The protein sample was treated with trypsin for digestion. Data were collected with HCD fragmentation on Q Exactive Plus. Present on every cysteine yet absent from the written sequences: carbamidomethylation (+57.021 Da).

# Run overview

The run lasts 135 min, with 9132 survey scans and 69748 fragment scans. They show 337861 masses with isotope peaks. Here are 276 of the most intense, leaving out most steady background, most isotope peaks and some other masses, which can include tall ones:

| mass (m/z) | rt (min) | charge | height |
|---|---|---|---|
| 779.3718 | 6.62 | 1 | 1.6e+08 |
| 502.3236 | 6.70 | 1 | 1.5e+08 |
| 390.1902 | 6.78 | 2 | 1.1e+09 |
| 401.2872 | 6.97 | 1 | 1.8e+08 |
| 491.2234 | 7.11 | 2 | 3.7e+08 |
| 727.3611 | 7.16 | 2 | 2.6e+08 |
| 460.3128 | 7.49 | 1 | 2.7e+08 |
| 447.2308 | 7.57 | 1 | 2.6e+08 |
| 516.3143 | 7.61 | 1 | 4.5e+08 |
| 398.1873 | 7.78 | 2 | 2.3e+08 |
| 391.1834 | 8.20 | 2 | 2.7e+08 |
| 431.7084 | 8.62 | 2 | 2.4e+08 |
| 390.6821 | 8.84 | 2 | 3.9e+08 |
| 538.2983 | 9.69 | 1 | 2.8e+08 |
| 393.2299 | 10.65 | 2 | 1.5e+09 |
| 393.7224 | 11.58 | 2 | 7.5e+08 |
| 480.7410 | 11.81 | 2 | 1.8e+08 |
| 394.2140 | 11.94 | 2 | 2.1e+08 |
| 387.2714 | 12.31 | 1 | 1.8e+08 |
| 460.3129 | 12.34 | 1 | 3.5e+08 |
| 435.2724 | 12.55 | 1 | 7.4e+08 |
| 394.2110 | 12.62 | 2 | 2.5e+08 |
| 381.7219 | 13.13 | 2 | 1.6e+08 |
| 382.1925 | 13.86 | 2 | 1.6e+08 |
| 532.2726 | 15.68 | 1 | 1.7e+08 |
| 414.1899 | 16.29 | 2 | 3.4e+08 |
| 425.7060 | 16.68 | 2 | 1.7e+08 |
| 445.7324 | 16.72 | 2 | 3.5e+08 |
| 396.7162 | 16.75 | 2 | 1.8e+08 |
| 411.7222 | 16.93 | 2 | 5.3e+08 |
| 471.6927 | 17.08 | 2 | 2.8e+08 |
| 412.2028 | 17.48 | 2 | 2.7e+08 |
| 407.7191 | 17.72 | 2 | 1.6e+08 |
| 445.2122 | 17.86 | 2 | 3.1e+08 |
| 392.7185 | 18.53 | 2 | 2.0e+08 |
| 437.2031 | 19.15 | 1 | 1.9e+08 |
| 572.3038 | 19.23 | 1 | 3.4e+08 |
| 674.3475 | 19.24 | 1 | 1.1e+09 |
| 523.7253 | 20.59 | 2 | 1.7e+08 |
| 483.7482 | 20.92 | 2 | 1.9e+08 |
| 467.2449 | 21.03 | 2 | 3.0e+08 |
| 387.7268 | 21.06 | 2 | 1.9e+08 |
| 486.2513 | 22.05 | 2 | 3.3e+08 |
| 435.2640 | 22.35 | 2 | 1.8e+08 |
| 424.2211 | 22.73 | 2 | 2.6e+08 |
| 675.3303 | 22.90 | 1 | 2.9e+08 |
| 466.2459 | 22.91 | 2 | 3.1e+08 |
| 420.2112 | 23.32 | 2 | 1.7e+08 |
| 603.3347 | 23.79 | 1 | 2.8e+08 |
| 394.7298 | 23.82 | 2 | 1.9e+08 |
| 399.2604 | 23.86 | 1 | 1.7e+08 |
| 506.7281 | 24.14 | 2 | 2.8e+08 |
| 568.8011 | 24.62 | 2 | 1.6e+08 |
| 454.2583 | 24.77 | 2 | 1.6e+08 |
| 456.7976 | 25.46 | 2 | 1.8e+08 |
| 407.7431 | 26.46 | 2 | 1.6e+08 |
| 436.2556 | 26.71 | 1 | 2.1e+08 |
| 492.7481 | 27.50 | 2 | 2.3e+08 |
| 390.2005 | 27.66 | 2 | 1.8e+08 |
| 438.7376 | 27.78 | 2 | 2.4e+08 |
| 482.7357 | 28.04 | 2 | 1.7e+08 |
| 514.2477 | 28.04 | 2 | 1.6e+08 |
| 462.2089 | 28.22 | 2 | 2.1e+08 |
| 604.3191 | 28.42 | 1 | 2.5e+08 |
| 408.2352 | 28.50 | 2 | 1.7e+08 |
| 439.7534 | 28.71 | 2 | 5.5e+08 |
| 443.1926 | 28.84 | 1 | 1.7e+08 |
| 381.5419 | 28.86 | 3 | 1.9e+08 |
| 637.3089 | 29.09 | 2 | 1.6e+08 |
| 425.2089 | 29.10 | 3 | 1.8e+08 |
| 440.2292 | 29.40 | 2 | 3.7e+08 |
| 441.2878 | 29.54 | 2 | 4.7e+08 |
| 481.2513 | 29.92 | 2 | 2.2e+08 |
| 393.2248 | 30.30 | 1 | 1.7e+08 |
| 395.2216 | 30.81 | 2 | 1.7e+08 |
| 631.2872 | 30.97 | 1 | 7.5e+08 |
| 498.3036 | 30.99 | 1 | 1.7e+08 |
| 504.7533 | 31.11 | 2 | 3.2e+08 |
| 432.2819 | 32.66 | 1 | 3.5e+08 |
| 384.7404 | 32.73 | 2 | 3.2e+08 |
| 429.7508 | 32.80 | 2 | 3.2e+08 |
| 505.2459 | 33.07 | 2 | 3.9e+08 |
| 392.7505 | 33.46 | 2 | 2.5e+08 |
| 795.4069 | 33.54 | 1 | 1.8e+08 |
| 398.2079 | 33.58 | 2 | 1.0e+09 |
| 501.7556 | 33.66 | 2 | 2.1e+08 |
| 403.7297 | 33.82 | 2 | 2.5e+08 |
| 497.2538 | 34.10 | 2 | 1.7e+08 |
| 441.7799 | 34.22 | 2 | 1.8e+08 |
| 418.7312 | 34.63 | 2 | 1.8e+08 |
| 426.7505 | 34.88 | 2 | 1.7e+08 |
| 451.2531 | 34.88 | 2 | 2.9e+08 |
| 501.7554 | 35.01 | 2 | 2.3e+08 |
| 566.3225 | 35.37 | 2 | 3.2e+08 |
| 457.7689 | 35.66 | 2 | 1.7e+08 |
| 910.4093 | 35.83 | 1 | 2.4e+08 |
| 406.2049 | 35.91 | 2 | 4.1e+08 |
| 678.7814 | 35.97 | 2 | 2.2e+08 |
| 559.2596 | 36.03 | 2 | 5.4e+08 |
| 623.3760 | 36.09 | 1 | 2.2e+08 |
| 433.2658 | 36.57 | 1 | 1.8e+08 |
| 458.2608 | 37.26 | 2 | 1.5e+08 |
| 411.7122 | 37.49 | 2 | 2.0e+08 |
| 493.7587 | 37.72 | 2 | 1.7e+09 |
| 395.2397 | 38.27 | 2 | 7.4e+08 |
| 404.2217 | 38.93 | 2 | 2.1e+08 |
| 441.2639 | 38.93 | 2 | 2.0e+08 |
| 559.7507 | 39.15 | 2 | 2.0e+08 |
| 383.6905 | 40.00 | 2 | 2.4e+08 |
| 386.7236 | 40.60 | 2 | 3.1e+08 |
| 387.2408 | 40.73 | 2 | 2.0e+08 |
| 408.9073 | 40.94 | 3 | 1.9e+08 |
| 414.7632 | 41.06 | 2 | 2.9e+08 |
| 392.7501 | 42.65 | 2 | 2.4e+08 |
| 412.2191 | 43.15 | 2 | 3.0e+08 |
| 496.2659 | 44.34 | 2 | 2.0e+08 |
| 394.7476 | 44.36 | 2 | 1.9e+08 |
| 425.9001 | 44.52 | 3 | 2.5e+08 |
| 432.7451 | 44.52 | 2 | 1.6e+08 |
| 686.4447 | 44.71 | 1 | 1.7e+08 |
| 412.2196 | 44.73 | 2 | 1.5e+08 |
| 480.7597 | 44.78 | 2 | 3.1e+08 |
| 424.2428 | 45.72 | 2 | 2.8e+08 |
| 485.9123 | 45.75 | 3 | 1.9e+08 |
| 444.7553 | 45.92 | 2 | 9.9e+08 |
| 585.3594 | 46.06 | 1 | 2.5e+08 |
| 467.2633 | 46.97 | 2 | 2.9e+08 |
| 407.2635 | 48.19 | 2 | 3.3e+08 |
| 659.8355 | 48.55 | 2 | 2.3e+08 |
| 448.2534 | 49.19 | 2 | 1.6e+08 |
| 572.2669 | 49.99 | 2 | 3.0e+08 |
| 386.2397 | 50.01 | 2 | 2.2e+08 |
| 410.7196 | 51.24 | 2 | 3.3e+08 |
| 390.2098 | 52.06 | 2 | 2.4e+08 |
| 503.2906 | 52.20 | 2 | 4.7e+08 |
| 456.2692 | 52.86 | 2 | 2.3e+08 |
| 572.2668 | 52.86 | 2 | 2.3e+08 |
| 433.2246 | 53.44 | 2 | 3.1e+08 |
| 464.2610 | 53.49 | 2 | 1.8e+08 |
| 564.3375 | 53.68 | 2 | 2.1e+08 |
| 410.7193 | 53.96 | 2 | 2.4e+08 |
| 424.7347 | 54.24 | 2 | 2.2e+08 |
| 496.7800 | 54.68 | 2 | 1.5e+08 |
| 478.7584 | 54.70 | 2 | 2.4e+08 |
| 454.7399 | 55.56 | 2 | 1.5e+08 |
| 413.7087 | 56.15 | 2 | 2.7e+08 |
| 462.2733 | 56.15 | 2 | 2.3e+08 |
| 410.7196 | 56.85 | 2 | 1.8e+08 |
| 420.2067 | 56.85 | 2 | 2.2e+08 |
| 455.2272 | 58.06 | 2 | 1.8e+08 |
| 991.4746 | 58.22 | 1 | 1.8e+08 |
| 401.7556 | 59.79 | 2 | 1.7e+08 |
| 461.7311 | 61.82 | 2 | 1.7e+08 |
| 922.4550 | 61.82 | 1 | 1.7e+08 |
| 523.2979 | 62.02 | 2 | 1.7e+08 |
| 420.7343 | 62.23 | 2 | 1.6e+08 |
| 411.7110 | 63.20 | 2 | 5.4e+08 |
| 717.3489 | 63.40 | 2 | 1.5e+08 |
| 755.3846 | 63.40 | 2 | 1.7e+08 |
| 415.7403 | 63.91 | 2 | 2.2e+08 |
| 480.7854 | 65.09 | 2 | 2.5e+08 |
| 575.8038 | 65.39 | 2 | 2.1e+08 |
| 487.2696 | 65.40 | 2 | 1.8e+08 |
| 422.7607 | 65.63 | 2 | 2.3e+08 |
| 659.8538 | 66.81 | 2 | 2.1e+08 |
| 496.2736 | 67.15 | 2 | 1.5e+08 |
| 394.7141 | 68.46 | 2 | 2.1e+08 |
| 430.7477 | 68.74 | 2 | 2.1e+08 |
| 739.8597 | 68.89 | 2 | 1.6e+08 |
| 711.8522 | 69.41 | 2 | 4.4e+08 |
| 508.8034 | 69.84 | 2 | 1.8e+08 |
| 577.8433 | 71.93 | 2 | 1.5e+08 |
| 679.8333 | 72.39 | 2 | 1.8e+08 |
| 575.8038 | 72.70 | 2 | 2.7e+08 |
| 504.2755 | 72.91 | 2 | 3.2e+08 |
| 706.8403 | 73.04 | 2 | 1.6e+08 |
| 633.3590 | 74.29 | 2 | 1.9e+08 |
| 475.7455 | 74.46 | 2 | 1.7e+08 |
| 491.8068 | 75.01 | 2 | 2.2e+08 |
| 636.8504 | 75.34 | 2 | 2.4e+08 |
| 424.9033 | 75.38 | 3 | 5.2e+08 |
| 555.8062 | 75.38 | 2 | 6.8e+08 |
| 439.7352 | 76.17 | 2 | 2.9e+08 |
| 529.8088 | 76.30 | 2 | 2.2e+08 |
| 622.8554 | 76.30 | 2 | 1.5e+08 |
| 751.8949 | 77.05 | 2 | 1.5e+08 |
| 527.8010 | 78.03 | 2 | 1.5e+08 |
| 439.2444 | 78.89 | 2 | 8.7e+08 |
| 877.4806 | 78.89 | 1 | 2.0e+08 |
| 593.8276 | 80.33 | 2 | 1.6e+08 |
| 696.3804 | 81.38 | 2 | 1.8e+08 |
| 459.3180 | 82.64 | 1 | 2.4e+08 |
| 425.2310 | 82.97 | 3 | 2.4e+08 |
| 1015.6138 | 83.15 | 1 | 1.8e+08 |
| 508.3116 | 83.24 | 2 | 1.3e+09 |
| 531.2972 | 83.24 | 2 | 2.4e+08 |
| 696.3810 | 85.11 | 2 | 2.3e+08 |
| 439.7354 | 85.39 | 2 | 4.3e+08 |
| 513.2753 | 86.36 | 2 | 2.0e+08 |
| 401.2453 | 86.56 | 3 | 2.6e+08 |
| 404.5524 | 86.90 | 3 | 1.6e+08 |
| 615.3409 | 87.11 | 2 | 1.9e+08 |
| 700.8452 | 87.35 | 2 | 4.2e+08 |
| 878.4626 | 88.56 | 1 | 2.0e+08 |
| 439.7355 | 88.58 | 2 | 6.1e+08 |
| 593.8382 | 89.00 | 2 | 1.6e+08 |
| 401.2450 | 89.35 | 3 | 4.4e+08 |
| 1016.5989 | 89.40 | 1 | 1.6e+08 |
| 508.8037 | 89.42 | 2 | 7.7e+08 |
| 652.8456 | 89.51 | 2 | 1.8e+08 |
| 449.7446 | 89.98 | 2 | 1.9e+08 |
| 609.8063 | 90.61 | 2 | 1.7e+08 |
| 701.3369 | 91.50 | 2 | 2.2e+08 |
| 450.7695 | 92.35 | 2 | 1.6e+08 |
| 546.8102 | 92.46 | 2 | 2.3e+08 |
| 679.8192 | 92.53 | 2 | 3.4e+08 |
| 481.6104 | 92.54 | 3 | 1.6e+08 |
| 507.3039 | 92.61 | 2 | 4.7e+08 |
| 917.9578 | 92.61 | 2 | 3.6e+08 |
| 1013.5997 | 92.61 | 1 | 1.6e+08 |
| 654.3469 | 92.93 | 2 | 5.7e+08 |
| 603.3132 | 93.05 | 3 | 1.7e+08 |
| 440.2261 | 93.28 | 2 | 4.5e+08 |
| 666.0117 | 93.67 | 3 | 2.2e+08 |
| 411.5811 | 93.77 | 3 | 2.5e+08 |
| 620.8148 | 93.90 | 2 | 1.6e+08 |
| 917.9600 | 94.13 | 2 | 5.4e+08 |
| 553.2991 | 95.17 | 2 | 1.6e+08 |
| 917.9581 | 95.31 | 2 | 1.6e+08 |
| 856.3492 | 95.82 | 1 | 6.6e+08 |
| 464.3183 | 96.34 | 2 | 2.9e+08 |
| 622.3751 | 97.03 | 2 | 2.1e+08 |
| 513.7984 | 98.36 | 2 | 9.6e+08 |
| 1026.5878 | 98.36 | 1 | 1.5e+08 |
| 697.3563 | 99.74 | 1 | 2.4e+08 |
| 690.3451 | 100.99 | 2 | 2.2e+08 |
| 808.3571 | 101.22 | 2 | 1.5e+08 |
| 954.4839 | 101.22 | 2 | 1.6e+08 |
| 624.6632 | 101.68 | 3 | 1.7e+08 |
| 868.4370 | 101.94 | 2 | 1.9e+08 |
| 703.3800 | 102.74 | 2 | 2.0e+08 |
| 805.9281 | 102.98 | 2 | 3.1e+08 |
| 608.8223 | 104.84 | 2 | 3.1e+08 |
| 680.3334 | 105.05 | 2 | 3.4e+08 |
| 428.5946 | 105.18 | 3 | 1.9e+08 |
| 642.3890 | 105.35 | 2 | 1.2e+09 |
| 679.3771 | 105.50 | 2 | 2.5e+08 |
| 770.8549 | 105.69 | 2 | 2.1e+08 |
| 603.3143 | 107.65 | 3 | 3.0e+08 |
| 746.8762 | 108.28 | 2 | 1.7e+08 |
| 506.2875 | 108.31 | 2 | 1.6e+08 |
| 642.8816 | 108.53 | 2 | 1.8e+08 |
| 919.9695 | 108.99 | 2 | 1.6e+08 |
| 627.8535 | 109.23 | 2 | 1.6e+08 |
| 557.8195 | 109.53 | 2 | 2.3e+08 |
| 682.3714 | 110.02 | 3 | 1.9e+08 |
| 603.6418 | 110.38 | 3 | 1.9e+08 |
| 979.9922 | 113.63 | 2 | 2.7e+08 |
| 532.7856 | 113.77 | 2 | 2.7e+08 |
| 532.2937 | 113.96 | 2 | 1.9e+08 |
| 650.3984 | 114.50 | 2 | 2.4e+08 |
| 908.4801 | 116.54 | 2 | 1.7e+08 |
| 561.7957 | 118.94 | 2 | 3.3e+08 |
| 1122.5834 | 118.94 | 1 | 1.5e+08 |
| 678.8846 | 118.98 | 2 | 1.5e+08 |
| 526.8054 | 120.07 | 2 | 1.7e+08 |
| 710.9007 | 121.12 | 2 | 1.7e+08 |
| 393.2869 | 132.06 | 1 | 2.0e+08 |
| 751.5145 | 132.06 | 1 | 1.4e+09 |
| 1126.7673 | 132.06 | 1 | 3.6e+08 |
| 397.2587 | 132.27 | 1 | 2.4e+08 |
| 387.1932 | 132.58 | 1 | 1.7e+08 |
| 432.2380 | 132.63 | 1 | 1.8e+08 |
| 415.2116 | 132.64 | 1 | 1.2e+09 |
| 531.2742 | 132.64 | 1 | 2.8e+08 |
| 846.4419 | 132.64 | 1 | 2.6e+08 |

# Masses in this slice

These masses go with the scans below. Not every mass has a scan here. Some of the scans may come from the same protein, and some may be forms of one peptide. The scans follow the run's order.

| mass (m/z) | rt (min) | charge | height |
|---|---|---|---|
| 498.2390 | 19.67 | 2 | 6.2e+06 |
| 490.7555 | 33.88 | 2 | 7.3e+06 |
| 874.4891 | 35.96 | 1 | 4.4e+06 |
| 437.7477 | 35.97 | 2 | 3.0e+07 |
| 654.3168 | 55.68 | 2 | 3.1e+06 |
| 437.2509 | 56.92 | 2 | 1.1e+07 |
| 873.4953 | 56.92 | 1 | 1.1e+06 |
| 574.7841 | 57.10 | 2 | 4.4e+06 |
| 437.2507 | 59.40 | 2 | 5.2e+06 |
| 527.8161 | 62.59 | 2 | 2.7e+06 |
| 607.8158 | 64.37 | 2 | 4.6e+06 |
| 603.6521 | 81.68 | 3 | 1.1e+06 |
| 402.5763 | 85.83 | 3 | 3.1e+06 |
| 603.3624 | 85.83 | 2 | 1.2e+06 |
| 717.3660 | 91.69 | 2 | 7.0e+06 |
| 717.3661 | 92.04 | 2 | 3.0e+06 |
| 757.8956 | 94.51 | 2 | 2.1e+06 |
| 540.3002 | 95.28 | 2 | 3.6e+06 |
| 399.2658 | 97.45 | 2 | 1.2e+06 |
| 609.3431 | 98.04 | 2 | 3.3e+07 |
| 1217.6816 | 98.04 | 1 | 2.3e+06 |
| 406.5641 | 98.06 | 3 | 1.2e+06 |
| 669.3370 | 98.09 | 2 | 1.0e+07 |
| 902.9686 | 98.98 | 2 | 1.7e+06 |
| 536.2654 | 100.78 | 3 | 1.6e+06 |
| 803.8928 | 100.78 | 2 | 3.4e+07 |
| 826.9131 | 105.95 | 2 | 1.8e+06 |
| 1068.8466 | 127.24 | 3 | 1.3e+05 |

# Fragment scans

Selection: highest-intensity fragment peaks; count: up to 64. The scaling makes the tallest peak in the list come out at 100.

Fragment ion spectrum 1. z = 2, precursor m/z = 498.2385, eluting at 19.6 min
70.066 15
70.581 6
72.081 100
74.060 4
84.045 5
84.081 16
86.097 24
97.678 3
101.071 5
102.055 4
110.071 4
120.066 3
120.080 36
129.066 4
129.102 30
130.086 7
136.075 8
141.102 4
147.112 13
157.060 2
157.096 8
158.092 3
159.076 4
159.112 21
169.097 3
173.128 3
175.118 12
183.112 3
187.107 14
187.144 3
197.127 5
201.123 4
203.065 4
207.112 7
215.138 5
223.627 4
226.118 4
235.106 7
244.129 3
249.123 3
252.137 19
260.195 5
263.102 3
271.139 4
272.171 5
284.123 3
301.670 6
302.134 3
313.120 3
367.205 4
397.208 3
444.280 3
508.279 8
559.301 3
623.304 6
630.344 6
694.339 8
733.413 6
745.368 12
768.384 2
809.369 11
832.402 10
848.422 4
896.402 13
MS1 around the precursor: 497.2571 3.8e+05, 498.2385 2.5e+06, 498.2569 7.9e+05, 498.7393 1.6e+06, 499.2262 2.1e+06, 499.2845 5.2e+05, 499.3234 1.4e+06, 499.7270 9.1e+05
Matched peaks:
V immonium	72.081
T immonium	74.060
K-17 immonium	84.081
L/I immonium	86.097
y1-18	129.102
y1-17	130.086
y1	147.112
a2	159.112
b2-18	169.097
b2	187.107
int SD	203.065
y2	260.195
b3-18	284.123
b3	302.134
y4-64	444.280
y4	508.279
y5	623.304
y6-64	630.344
y6	694.339
y7-64	745.368
y7	809.369
y8-64	832.402
y8	896.402
Proposed peptide: VSDADTM(ox)LK
Posterior probability: 0.99

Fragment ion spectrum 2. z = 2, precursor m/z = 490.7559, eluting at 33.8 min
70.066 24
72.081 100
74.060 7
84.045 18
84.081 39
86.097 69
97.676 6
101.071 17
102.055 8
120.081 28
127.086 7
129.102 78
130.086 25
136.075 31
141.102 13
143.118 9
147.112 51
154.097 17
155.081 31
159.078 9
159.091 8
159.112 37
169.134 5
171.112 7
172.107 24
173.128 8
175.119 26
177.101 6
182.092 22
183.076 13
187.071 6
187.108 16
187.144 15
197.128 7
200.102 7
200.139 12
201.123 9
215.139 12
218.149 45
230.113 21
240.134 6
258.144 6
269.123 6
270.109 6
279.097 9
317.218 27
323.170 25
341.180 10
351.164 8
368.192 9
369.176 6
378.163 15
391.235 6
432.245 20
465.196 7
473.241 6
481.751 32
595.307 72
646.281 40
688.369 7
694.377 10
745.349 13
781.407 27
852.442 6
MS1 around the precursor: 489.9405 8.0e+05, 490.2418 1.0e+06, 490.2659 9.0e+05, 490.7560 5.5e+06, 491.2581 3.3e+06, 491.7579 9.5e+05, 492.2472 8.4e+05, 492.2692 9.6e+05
Matched peaks:
V immonium	72.081
Q-17 immonium	84.045
K-17 immonium	84.081
a1	101.071
y1-18	129.102
y1-17	130.086
Y immonium	136.075
int VA-28	143.118
y1	147.112
int AS	159.078
int SV-28	159.112
int VA	171.112
a2	172.107
b2-18	182.092
b2-17	183.076
int SV	187.108
b2	200.102
y2-18	200.139
y2-17	201.123
y2	218.149
int ASV-18	240.134
int ASV	258.144
b3-18	269.123
b3-17	270.109
int YD	279.097
y3	317.218
b4-18	368.192
b4-17	369.176
int VYD	378.163
y4	432.245
int SVYD	465.196
p-18^2	481.751
y5	595.307
b6-18	646.281
y6	694.377
b7-18	745.349
y7	781.407
y8	852.442
Proposed peptide: QASVYDVAK
Posterior probability: 0.99

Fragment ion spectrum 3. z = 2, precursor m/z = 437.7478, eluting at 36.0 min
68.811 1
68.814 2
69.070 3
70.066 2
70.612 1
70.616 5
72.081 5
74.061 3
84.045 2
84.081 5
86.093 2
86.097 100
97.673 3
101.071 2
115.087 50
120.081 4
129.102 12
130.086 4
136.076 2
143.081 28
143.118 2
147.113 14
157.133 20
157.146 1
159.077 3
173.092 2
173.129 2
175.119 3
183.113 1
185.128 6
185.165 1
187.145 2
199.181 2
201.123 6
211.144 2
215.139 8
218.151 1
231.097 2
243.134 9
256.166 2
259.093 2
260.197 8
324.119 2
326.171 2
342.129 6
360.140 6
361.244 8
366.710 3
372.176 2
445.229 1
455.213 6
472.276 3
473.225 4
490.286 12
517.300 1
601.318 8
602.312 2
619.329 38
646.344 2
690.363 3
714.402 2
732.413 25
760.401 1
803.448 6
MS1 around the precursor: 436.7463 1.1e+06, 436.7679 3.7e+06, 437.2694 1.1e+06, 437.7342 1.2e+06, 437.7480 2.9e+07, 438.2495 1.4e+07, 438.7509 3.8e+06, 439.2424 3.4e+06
Matched peaks:
T immonium	74.061
E-18 immonium	84.045
K-17 immonium	84.081
L/I immonium	86.097
a2	115.087
y1-18	129.102
y1-17	130.086
b2	143.081
y1	147.113
int AI-28	157.133
int AI	185.128
int TL-28	187.145
int TL	215.139
int ET	231.097
int IE	243.134
b3	256.166
int EE	259.093
y2	260.197
int EET-18	342.129
int EET	360.140
y3	361.244
y6^2	366.710
int IEE	372.176
y4-18	472.276
int IEET	473.225
y4	490.286
y5-18	601.318
y5	619.329
y6-18	714.402
y6	732.413
y7	803.448
Proposed peptide: AAIEETLK
Posterior probability: 0.99

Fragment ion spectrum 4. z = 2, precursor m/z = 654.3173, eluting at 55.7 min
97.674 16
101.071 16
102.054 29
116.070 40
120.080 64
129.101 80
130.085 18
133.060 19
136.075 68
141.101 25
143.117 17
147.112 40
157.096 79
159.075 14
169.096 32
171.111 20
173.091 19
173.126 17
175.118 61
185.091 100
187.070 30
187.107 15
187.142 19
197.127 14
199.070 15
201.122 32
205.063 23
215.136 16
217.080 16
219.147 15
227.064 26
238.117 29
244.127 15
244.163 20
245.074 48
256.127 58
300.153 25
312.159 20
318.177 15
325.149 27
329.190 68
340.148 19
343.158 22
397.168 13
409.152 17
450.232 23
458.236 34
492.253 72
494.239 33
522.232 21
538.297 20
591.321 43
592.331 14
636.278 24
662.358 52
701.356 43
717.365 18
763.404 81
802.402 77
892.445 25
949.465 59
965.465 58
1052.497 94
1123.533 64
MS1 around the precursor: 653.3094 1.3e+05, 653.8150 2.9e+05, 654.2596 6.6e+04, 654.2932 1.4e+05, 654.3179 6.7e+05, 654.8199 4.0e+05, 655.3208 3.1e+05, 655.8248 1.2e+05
Matched peaks:
Y immonium	136.075
a2	157.096
y1	175.118
b2	185.091
b3-18	238.117
b3	256.127
b4-18	325.149
b4	343.158
y4	538.297
y5	701.356
y6	802.402
y7	965.465
y8	1052.497
y9	1123.533
Proposed peptide: SPASYTYTVYR
Posterior probability: 0.99

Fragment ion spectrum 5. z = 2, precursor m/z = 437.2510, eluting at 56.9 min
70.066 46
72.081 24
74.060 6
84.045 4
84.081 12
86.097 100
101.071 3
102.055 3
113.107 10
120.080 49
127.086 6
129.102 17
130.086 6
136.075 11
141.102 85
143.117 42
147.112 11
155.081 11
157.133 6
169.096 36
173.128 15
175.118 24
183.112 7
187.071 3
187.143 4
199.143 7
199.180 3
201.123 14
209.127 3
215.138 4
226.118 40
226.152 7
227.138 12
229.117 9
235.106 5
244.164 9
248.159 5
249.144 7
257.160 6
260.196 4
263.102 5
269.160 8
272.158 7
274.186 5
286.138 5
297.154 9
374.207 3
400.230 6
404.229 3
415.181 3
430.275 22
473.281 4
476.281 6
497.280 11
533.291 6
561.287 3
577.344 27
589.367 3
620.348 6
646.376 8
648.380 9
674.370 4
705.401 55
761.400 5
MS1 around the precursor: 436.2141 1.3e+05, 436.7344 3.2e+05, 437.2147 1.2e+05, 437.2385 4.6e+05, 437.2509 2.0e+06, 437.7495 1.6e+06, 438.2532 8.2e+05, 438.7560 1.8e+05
Matched peaks:
a1	70.066
V immonium	72.081
F immonium	120.080
a2	141.102
b2	169.096
y1	175.118
int VV	199.143
b3	226.118
y2-17	257.160
a4	269.160
y2	274.186
b4	297.154
y4	430.275
y5	577.344
y6	648.380
y7	705.401
Proposed peptide: (+26)-AAGAFGVVR
Posterior probability: 0.85

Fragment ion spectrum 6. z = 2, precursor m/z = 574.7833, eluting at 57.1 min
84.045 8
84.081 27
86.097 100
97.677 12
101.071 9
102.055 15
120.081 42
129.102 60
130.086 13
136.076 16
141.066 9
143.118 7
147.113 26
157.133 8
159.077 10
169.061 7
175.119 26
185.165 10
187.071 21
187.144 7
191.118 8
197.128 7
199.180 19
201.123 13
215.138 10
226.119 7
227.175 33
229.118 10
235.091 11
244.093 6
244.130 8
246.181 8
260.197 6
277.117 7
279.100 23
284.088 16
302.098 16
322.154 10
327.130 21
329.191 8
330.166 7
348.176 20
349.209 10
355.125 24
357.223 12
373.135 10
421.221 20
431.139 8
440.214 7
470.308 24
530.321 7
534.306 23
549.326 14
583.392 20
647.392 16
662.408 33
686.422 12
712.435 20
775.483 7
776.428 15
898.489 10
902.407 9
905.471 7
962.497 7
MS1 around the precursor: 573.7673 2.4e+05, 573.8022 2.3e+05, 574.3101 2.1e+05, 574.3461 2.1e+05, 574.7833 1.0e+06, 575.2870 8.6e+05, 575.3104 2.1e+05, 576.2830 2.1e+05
Matched peaks:
E-18 immonium	84.045
L/I immonium	86.097
E immonium	102.055
a2	159.077
b2-18	169.061
y1	175.119
b2	187.071
b3	244.093
int DGE-18	284.088
int DGE	302.098
y2	322.154
b4-18	355.125
y3-64	357.223
b4	373.135
y3	421.221
int DGEE	431.139
y4-64	470.308
y4	534.306
y5-64	583.392
y5	647.392
y6-64	712.435
y6	776.428
y7	905.471
y8	962.497
Proposed peptide: ADGEELLVM(ox)R
Posterior probability: 0.99

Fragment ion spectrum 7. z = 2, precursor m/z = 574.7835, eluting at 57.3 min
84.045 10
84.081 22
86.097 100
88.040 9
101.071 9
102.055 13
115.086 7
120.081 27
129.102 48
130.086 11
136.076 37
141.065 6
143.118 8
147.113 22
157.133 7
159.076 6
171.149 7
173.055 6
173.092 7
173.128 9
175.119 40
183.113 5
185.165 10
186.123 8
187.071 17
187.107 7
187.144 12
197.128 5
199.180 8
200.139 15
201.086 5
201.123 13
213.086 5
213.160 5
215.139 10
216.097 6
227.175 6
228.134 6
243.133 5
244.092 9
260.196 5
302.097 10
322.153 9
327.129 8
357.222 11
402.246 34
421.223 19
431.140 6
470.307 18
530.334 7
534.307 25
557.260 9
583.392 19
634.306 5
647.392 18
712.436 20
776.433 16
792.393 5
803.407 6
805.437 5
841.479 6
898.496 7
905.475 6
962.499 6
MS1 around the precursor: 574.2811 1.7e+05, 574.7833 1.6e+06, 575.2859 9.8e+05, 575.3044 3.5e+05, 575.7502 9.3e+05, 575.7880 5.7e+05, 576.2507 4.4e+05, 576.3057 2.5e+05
Same precursor as scan 6 and at about the same time. Shared peaks include scan 6's y1, y2, y3, y4, y5, y6, y7 and y8.
Matched peaks:
E-18 immonium	84.045
L/I immonium	86.097
D immonium	88.040
E immonium	102.055
a2	159.076
y1	175.119
b2	187.071
a3	216.097
b3	244.092
int DGE	302.097
y2	322.153
y3-64	357.222
y3	421.223
int DGEE	431.140
y4-64	470.307
y4	534.307
y5-64	583.392
y5	647.392
y6-64	712.436
y6	776.433
y7-64	841.479
y8-64	898.496
y7	905.475
y8	962.499
Proposed peptide: ADGEELLVM(ox)R
Posterior probability: 0.99

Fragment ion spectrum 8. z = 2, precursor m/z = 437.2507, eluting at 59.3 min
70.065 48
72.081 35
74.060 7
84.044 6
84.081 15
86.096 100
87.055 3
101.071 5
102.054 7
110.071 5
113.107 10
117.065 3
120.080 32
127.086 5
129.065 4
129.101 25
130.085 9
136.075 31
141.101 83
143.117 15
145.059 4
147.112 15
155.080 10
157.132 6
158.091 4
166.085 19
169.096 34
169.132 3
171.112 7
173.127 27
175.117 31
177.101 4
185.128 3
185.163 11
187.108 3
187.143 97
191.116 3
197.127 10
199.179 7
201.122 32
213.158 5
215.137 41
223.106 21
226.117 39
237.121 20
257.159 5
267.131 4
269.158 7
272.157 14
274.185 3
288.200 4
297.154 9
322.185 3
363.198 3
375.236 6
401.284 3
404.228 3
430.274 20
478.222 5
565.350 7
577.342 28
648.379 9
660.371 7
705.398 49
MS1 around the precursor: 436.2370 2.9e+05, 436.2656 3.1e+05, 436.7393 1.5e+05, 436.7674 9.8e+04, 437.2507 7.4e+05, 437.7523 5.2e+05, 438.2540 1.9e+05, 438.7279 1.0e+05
Same precursor as scan 5, but 2 min later. Recurring here: that scan's b3, b4, y1, y2, y4, y5, y6 and y7.
Matched peaks:
a1	70.065
V immonium	72.081
F immonium	120.080
a2	141.101
y1-17	158.091
b2	169.096
y1	175.117
b3	226.117
y2-17	257.159
a4	269.158
y2	274.185
b4	297.154
y4	430.274
y5	577.342
y6	648.379
y7	705.398
Proposed peptide: (+26)-AAGAFGVVR
Posterior probability: 0.85

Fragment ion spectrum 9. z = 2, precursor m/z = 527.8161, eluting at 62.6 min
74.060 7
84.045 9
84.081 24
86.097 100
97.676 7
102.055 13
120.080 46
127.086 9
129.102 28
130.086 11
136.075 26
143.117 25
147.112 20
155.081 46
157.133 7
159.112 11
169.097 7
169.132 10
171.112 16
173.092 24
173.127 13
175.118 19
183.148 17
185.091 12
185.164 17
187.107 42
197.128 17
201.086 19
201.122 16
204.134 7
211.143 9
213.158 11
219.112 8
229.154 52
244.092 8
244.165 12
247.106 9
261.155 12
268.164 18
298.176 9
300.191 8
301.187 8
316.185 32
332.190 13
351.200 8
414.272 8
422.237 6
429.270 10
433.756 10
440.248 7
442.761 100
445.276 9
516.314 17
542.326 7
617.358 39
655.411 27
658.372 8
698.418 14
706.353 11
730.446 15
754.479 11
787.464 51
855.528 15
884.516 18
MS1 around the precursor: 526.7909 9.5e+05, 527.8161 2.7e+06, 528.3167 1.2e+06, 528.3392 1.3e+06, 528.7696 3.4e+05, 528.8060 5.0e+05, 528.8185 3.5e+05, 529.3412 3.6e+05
Matched peaks:
T immonium	74.060
K-17 immonium	84.081
L/I immonium	86.097
int PG-28	127.086
y1-18	129.102
y1-17	130.086
a2	143.117
y1	147.112
int PG	155.081
int AP	169.097
b2	171.112
int TA	173.092
y2-17	187.107
y2	204.134
y3	261.155
b3	268.164
y4	332.190
y10-18^2	433.756
int PGLTA	440.248
y10^2	442.761
y5	445.276
y6	516.314
y7	617.358
y8	730.446
y9	787.464
y10	884.516
Proposed peptide: VAPGLTAIAGGK
Posterior probability: 0.99

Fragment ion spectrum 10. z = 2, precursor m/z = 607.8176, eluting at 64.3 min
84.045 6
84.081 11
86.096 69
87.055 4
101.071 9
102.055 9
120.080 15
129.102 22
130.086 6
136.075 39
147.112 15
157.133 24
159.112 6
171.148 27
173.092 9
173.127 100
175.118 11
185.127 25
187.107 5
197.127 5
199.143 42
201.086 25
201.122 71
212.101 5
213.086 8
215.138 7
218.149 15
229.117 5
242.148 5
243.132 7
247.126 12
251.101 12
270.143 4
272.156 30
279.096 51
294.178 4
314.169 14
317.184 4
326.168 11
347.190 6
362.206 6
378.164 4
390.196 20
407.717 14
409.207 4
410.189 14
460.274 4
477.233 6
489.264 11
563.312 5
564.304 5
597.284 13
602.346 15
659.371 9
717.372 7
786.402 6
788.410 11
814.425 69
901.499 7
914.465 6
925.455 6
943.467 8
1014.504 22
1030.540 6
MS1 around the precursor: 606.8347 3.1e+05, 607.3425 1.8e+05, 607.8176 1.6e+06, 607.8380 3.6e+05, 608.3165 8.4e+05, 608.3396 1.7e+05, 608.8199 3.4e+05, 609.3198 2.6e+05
Matched peaks:
E-18 immonium	84.045
K-17 immonium	84.081
L/I immonium	86.096
E immonium	102.055
y1-18	129.102
y1-17	130.086
y1	147.112
int LA-28	157.133
int AE-28	173.092
a2	173.127
int LA	185.127
int AE	201.086
b2	201.122
int PD	213.086
y2	218.149
int DL	229.117
b3	272.156
int LAE	314.169
int PDL	326.168
y4	390.196
y8^2	407.717
y5	489.264
int PDLVGD	597.284
y6	602.346
y7	717.372
y8	814.425
y9-18	925.455
y9	943.467
y10	1014.504
Proposed peptide: SLAEPDLVGDAK
Posterior probability: 0.99

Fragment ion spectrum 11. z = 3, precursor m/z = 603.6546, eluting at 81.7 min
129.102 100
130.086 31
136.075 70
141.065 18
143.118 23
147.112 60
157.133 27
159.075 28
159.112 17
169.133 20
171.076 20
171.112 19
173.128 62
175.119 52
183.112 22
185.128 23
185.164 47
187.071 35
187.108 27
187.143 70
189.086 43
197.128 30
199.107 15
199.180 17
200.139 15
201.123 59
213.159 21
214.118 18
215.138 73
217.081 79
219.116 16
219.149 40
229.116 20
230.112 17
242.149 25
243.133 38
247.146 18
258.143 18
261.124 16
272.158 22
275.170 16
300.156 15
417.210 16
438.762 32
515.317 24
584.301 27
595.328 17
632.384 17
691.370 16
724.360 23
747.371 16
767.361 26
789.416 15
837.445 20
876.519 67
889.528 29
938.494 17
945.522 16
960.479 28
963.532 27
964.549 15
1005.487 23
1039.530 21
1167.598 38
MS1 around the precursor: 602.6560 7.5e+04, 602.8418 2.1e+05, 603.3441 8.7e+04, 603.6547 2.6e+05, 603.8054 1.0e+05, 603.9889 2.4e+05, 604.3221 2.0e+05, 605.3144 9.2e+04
Matched peaks: none
Proposed peptide: no confident match

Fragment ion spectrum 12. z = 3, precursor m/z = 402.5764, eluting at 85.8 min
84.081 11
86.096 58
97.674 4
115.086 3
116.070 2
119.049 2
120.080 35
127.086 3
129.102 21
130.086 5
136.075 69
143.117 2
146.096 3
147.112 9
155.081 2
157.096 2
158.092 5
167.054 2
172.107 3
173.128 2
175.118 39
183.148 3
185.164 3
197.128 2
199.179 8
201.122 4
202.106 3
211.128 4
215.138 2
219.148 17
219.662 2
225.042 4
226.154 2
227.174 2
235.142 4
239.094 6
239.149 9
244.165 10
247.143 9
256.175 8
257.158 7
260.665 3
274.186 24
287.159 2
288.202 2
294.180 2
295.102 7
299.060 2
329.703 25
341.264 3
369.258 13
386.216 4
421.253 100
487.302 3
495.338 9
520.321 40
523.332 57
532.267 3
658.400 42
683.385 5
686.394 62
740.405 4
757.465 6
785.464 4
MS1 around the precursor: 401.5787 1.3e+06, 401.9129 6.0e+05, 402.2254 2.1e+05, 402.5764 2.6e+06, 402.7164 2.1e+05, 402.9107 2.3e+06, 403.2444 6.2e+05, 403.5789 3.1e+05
Matched peaks:
L/I immonium	86.096
b2-17^2	120.080
int PG-28	127.086
Y immonium	136.075
int PG	155.081
y1-17	158.092
y1	175.118
y3^2	211.128
int VF-28	219.148
b2-17	239.149
int VF	247.143
b2	256.175
y2-17	257.158
y4^2	260.665
y2	274.186
a3	341.264
b3	369.258
y3	421.253
a5	495.338
y4	520.321
b5	523.332
a6	658.400
y5	683.385
b6	686.394
y6	740.405
a7	757.465
b7	785.464
Proposed peptide: VRIPGYVFVR
Posterior probability: 0.99

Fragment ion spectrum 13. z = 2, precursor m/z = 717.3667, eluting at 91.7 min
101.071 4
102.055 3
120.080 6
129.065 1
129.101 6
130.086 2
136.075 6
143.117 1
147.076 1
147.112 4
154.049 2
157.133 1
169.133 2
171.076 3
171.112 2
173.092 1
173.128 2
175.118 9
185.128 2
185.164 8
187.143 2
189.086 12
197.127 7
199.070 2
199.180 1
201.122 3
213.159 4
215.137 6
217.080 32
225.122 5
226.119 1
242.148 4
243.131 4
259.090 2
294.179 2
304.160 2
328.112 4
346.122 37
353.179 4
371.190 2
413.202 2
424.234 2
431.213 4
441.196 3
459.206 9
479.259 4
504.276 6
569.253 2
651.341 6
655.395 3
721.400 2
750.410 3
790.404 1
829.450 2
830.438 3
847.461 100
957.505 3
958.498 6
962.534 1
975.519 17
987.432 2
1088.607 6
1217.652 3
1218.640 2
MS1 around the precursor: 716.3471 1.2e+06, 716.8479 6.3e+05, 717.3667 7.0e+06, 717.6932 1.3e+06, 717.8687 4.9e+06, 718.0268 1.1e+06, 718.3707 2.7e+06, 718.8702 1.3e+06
Matched peaks:
Q immonium	101.071
E immonium	102.055
F immonium	120.080
int PV-28	169.133
int SI-28	173.128
y1	175.118
a2	189.086
int PV	197.127
b2-18	199.070
int SI	201.122
int EL-28	215.137
b2	217.080
int EL-18	225.122
int LQ	242.148
int EL	243.131
int EE	259.090
y2	304.160
b3-18	328.112
b3	346.122
int ELQ-18	353.179
int ELQ	371.190
y7^2	424.234
a4	431.213
b4-18	441.196
b4	459.206
y8-18^2	479.259
y4	504.276
b5-18	569.253
y5	651.341
y6	750.410
y7-18	829.450
y7-17	830.438
y7	847.461
y8-18	957.505
y8-17	958.498
y8	975.519
y9	1088.607
y10	1217.652
Proposed peptide: SEELQPVFSIER
Posterior probability: 0.99

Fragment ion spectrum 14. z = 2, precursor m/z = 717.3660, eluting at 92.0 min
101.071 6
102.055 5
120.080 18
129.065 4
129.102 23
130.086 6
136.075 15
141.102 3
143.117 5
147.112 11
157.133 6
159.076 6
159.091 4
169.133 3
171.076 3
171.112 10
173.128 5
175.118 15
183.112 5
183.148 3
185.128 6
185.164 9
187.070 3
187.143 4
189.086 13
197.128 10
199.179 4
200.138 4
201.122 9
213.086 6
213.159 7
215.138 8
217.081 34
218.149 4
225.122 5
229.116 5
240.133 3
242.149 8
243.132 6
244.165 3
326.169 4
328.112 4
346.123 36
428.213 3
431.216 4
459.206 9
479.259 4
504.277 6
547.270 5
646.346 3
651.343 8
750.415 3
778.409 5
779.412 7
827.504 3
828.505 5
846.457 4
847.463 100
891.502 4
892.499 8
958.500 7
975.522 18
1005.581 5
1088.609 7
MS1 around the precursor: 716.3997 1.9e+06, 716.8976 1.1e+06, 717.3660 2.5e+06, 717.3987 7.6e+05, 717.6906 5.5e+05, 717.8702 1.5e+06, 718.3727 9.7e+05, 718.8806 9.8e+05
Same precursor as scan 13 and at about the same time. Shared peaks include that scan's b4, y1, y4, y5, y6, y7, y8 and y9.
Matched peaks:
Q immonium	101.071
E immonium	102.055
F immonium	120.080
int PV-28	169.133
int SI-28	173.128
y1	175.118
int SI-18	183.112
a2	189.086
int PV	197.128
int SI	201.122
int EL-28	215.138
b2	217.081
int EL-18	225.122
int LQ	242.149
int EL	243.132
b3-18	328.112
b3	346.123
b4	459.206
y8-18^2	479.259
y4	504.277
y5	651.343
y6	750.415
y7	847.463
y8-17	958.500
y8	975.522
y9	1088.609
Proposed peptide: SEELQPVFSIER
Posterior probability: 0.99

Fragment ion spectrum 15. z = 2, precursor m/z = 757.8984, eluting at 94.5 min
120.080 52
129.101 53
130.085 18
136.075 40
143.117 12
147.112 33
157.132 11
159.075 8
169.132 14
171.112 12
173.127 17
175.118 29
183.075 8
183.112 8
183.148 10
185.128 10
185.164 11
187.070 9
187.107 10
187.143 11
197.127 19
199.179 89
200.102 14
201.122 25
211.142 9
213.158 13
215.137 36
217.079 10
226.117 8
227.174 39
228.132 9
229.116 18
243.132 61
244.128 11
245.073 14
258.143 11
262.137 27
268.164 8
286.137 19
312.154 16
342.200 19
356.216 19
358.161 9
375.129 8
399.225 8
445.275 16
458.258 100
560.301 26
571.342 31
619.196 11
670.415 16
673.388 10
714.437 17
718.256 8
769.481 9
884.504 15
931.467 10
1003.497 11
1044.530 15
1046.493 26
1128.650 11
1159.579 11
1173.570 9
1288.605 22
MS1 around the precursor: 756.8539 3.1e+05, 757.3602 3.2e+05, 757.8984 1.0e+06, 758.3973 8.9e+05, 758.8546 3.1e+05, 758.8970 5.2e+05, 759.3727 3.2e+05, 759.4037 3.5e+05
Matched peaks:
y1-18	129.101
y1-17	130.085
y1	147.112
a2	215.137
b2	243.132
y2-17	258.143
int IN(deam)G	286.137
int LID	342.200
b3	356.216
int IDE	358.161
y4	445.275
y5	560.301
y6	673.388
y8	931.467
y9	1046.493
y10	1159.579
Proposed peptide: LELIDEEIN(deam)GLQK
Posterior probability: 0.98

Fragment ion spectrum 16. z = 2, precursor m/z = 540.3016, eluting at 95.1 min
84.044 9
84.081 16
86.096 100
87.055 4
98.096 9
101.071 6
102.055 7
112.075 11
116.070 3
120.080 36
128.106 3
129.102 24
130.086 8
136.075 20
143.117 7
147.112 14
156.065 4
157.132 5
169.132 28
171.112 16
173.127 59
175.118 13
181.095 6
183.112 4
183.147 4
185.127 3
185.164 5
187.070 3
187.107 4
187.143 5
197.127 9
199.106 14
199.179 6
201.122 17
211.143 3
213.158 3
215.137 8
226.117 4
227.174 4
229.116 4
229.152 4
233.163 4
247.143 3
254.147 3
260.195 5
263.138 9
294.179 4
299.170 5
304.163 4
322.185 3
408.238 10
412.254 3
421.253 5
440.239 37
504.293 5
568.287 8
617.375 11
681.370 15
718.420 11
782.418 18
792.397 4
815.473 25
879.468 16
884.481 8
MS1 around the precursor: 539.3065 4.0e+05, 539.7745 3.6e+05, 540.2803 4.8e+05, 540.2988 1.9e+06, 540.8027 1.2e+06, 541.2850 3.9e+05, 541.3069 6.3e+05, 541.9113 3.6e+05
Matched peaks:
L/I immonium	86.096
F immonium	120.080
int PT-28	171.112
a2	173.127
y1	175.118
int PT-18	181.095
b2-18	183.112
int IP-28	183.147
int TL-28	187.143
int TL-18	197.127
int PT	199.106
b2	201.122
int IP	211.143
int TL	215.137
int VF	247.143
y2	322.185
y7-64^2	408.238
y3	421.253
y7^2	440.239
y4-64	504.293
y4	568.287
y5-64	617.375
y5	681.370
y6-64	718.420
y6	782.418
y7-64	815.473
y7	879.468
Proposed peptide: SIPTLM(ox)VFR
Posterior probability: 0.99

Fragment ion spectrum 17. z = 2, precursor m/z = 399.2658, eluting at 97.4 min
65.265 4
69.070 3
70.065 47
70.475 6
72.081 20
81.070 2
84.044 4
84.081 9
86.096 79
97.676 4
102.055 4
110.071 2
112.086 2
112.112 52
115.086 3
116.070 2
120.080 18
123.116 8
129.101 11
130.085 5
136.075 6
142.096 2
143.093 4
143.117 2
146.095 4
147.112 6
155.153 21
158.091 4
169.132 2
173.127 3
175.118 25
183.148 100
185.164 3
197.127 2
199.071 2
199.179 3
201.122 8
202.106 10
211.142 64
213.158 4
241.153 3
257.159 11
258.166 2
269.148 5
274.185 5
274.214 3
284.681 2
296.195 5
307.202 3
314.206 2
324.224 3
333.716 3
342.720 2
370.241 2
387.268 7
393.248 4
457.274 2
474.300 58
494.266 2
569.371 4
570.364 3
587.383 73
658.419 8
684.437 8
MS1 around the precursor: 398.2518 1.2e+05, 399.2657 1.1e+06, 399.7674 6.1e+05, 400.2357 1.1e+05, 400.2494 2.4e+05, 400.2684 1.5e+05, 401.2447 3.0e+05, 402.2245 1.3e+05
Matched peaks:
V immonium	72.081
L/I immonium	86.096
R-17 immonium	112.086
a1	112.112
y1-17	158.091
int LS-28	173.127
y1	175.118
a2	183.148
int IV-28	185.164
int LS	201.122
b2	211.142
int IV	213.158
y2-17	257.159
y2	274.185
int LSI-18	296.195
int LSI	314.206
b3	324.224
y3-17	370.241
y3	387.268
b4-18	393.248
y4-17	457.274
y4	474.300
y5-18	569.371
y5	587.383
y6	658.419
Proposed peptide: (+26)-IALSIVR
Posterior probability: 0.80

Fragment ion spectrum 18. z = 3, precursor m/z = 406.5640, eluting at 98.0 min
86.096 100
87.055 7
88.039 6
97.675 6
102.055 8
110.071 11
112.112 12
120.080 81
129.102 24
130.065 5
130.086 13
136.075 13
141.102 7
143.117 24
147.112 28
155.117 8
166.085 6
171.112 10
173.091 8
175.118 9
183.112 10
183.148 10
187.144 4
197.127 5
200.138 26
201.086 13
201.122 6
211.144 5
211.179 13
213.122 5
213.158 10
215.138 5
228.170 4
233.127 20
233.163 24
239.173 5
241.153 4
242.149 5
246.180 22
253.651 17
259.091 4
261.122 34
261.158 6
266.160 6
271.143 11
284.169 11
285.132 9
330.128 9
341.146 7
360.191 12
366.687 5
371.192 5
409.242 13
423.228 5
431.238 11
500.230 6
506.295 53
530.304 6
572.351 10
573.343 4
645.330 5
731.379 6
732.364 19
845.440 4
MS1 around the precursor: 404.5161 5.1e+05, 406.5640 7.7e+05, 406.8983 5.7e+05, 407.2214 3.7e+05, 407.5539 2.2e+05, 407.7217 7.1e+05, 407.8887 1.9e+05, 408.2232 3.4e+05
Matched peaks:
L/I immonium	86.096
E immonium	102.055
y1-18	129.102
y1-17	130.086
Y immonium	136.075
a2	143.117
y1	147.112
b2	171.112
y2-18	228.170
b3	242.149
y2	246.180
y4^2	253.651
int AEE	330.128
int VPY	360.191
b4	371.192
y3	409.242
b5	500.230
y4	506.295
Proposed peptide: GLAEELVPYVK
Posterior probability: 0.99

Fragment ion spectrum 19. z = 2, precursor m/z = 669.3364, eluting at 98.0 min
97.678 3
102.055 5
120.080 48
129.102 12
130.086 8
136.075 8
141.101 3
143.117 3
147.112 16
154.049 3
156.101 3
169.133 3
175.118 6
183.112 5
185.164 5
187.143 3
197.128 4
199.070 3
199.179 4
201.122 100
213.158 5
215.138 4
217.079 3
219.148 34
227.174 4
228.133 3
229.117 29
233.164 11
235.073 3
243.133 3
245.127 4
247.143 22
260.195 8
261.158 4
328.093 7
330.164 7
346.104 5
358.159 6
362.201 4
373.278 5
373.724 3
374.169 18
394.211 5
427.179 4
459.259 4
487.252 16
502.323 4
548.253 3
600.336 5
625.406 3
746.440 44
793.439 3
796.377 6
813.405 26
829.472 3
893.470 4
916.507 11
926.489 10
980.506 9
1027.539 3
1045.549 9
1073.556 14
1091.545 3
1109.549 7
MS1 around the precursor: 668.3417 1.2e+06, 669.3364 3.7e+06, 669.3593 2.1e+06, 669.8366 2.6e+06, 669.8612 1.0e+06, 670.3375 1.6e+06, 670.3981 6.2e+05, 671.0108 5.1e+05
Matched peaks:
E immonium	102.055
F immonium	120.080
y1-18	129.102
y1-17	130.086
y1	147.112
int ES-18	199.070
int II-28	199.179
a2	201.122
int IE-28	215.138
int ES	217.079
int II	227.174
b2	229.117
int SM(ox)	235.073
int IE	243.133
int PF	245.127
y2	260.195
a3	330.164
b3	358.159
y3	373.278
y6^2	373.724
int PFE	374.169
b4-18	427.179
int PFEI	487.252
y4	502.323
int PFEII	600.336
y6	746.440
y7-64	829.472
y7	893.470
y8-64	916.507
y8	980.506
y9-64	1045.549
y9-18	1091.545
y9	1109.549
Proposed peptide: DIESM(ox)PFEIIK
Posterior probability: 0.99

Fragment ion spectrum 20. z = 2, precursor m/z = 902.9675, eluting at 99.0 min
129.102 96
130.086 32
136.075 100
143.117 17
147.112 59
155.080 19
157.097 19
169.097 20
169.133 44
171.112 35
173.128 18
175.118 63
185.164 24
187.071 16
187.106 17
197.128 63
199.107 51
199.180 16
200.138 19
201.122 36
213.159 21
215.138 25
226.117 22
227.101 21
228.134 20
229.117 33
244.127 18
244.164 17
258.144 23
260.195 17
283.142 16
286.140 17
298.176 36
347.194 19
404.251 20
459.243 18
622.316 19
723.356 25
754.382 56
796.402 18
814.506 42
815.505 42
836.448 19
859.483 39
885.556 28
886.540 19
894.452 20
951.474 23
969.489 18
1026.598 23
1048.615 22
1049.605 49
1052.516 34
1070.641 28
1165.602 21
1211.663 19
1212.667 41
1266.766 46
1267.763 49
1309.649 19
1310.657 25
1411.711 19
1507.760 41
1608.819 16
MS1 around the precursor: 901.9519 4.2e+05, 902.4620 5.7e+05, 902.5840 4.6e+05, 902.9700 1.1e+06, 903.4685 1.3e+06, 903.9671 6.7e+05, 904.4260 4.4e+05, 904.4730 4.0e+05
Matched peaks:
a2	129.102
y1-17	130.086
Y immonium	136.075
y1	147.112
b2	157.097
a3	258.144
y2	260.195
b3	286.140
int PTV	298.176
y4	404.251
y8	814.506
y8 isotope	815.505
y9	885.556
y10	1048.615
y11	1211.663
y11 isotope	1212.667
Proposed peptide: VGESGYYYAPTVISGLK isolated at M+1
Posterior probability: 0.99

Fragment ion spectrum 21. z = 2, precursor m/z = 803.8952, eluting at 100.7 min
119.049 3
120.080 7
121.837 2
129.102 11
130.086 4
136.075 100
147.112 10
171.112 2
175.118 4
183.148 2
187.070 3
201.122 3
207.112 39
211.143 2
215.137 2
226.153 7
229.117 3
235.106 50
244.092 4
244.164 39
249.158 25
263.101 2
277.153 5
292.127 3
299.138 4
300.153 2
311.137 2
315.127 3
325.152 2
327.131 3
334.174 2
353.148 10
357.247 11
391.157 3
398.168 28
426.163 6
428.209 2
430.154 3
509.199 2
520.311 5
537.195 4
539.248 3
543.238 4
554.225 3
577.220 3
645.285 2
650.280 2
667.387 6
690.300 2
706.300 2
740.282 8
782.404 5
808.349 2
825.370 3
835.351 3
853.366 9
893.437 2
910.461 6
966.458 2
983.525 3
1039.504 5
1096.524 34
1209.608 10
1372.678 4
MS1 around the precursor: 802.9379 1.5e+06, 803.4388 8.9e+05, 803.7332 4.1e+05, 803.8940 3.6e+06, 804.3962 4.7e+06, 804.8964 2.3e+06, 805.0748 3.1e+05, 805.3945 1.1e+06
Matched peaks:
F immonium	120.080
y1-18	129.102
y1-17	130.086
Y immonium	136.075
y1	147.112
int IG	171.112
int LP-28	183.148
int GE	187.070
a2	207.112
int LP	211.143
y2-18	226.153
b2	235.106
int QD	244.092
y2	244.164
int YI-28	249.158
int DF	263.101
int YI	277.153
int YY-28	299.138
int IGE	300.153
int FY	311.137
int GEQ	315.127
int YY	327.131
int YIG	334.174
y3	357.247
int QDF	391.157
b3	398.168
int DFY	426.163
int IGEQ	428.209
int GEQD	430.154
y4	520.311
int DFYL	539.248
int QDFY	554.225
y6	782.404
b7-17	808.349
b7	825.370
y7-17	893.437
y7	910.461
y8	1039.504
y9	1096.524
y10	1209.608
y11	1372.678
Proposed peptide: AYYIGEQDFYLPK
Posterior probability: 0.99

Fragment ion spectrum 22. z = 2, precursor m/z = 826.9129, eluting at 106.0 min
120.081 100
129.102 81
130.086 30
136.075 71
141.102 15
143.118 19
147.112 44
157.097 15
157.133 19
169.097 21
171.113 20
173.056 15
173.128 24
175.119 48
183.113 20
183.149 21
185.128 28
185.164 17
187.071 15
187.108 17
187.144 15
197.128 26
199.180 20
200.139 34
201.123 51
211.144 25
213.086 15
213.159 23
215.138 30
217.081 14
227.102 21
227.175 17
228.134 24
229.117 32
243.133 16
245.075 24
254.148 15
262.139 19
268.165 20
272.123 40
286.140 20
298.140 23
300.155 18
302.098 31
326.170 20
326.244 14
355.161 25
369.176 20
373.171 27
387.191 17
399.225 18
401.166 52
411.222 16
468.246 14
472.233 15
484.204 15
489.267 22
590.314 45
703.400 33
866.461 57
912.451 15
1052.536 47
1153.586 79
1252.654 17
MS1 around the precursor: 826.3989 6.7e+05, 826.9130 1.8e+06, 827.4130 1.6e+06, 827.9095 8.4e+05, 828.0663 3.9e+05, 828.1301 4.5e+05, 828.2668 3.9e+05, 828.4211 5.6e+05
Matched peaks:
a2	129.102
y1-17	130.086
Y immonium	136.075
y1	147.112
b2	157.097
y2	262.139
b3	272.123
int GDE	302.098
a4	373.171
b4	401.166
y4	489.267
y5	590.314
y6	703.400
y7	866.461
y8	1052.536
y9	1153.586
y10	1252.654
Proposed peptide: VGDEVTWYLTNIDK
Posterior probability: 0.99

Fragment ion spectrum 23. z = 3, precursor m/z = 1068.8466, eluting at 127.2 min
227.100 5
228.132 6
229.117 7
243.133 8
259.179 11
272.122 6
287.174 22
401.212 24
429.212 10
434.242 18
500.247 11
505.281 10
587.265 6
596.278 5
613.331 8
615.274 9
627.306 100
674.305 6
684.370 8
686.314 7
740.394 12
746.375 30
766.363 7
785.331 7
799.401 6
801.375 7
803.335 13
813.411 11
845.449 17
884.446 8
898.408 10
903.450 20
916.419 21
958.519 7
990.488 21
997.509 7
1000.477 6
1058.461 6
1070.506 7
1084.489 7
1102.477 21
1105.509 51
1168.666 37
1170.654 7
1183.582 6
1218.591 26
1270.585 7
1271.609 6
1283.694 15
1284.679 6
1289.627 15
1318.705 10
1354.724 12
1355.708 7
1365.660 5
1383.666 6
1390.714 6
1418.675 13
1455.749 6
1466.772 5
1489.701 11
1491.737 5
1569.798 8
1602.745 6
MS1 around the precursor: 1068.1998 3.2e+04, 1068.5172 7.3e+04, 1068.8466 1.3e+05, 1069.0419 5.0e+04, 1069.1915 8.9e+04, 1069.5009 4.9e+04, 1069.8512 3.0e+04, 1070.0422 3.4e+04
Matched peaks:
int EP	227.100
int LD	229.117
int LE	243.133
int AEA	272.122
y3	401.212
int PAIM(ox)	429.212
int PAIM(ox)A	500.247
b6	587.265
int PAIM(ox)AL	613.331
y5	627.306
b7	674.305
y6	740.394
b8-18	785.331
b8	803.335
b9-18	898.408
y7	903.450
b9	916.419
y8	990.488
b11-18	1084.489
b11	1102.477
y9	1105.509
y10	1218.591
b13	1270.585
y11-18	1271.609
y11	1289.627
b14-18	1365.660
b14	1383.666
y12	1418.675
y13	1489.701
Proposed peptide: ALEGDTSEIGEPAIM(ox)ALAEALDSYIPEPER isolated at M+1
Posterior probability: 0.98

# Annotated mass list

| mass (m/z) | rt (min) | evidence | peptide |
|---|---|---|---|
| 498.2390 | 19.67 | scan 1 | VSDADTM(ox)LK |
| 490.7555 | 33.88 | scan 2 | QASVYDVAK |
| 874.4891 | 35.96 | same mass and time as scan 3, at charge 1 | AAIEETLK |
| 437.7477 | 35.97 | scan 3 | AAIEETLK |
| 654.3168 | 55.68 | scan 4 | SPASYTYTVYR |
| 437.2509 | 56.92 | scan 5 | (+26)-AAGAFGVVR |
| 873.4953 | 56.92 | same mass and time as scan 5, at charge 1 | (+26)-AAGAFGVVR |
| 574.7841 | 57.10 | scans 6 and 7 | ADGEELLVM(ox)R |
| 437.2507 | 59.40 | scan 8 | (+26)-AAGAFGVVR |
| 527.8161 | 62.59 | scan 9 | VAPGLTAIAGGK |
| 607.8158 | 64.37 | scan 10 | SLAEPDLVGDAK |
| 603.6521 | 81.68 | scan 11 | no label |
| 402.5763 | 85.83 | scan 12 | VRIPGYVFVR |
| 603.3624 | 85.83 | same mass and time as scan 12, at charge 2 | VRIPGYVFVR |
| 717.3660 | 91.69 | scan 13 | SEELQPVFSIER |
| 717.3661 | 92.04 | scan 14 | SEELQPVFSIER |
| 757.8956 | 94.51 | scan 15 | LELIDEEIN(deam)GLQK |
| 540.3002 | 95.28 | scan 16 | SIPTLM(ox)VFR |
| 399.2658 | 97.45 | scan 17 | (+26)-IALSIVR (uncertain) |
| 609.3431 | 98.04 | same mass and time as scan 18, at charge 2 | GLAEELVPYVK |
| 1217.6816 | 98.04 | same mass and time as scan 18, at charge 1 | GLAEELVPYVK |
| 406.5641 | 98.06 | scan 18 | GLAEELVPYVK |
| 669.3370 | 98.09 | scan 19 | DIESM(ox)PFEIIK |
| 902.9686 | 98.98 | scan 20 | VGESGYYYAPTVISGLK isolated at M+1 |
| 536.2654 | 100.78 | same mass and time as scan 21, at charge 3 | AYYIGEQDFYLPK |
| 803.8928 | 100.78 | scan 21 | AYYIGEQDFYLPK |
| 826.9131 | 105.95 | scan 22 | VGDEVTWYLTNIDK |
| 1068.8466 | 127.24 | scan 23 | ALEGDTSEIGEPAIM(ox)ALAEALDSYIPEPER isolated at M+1 |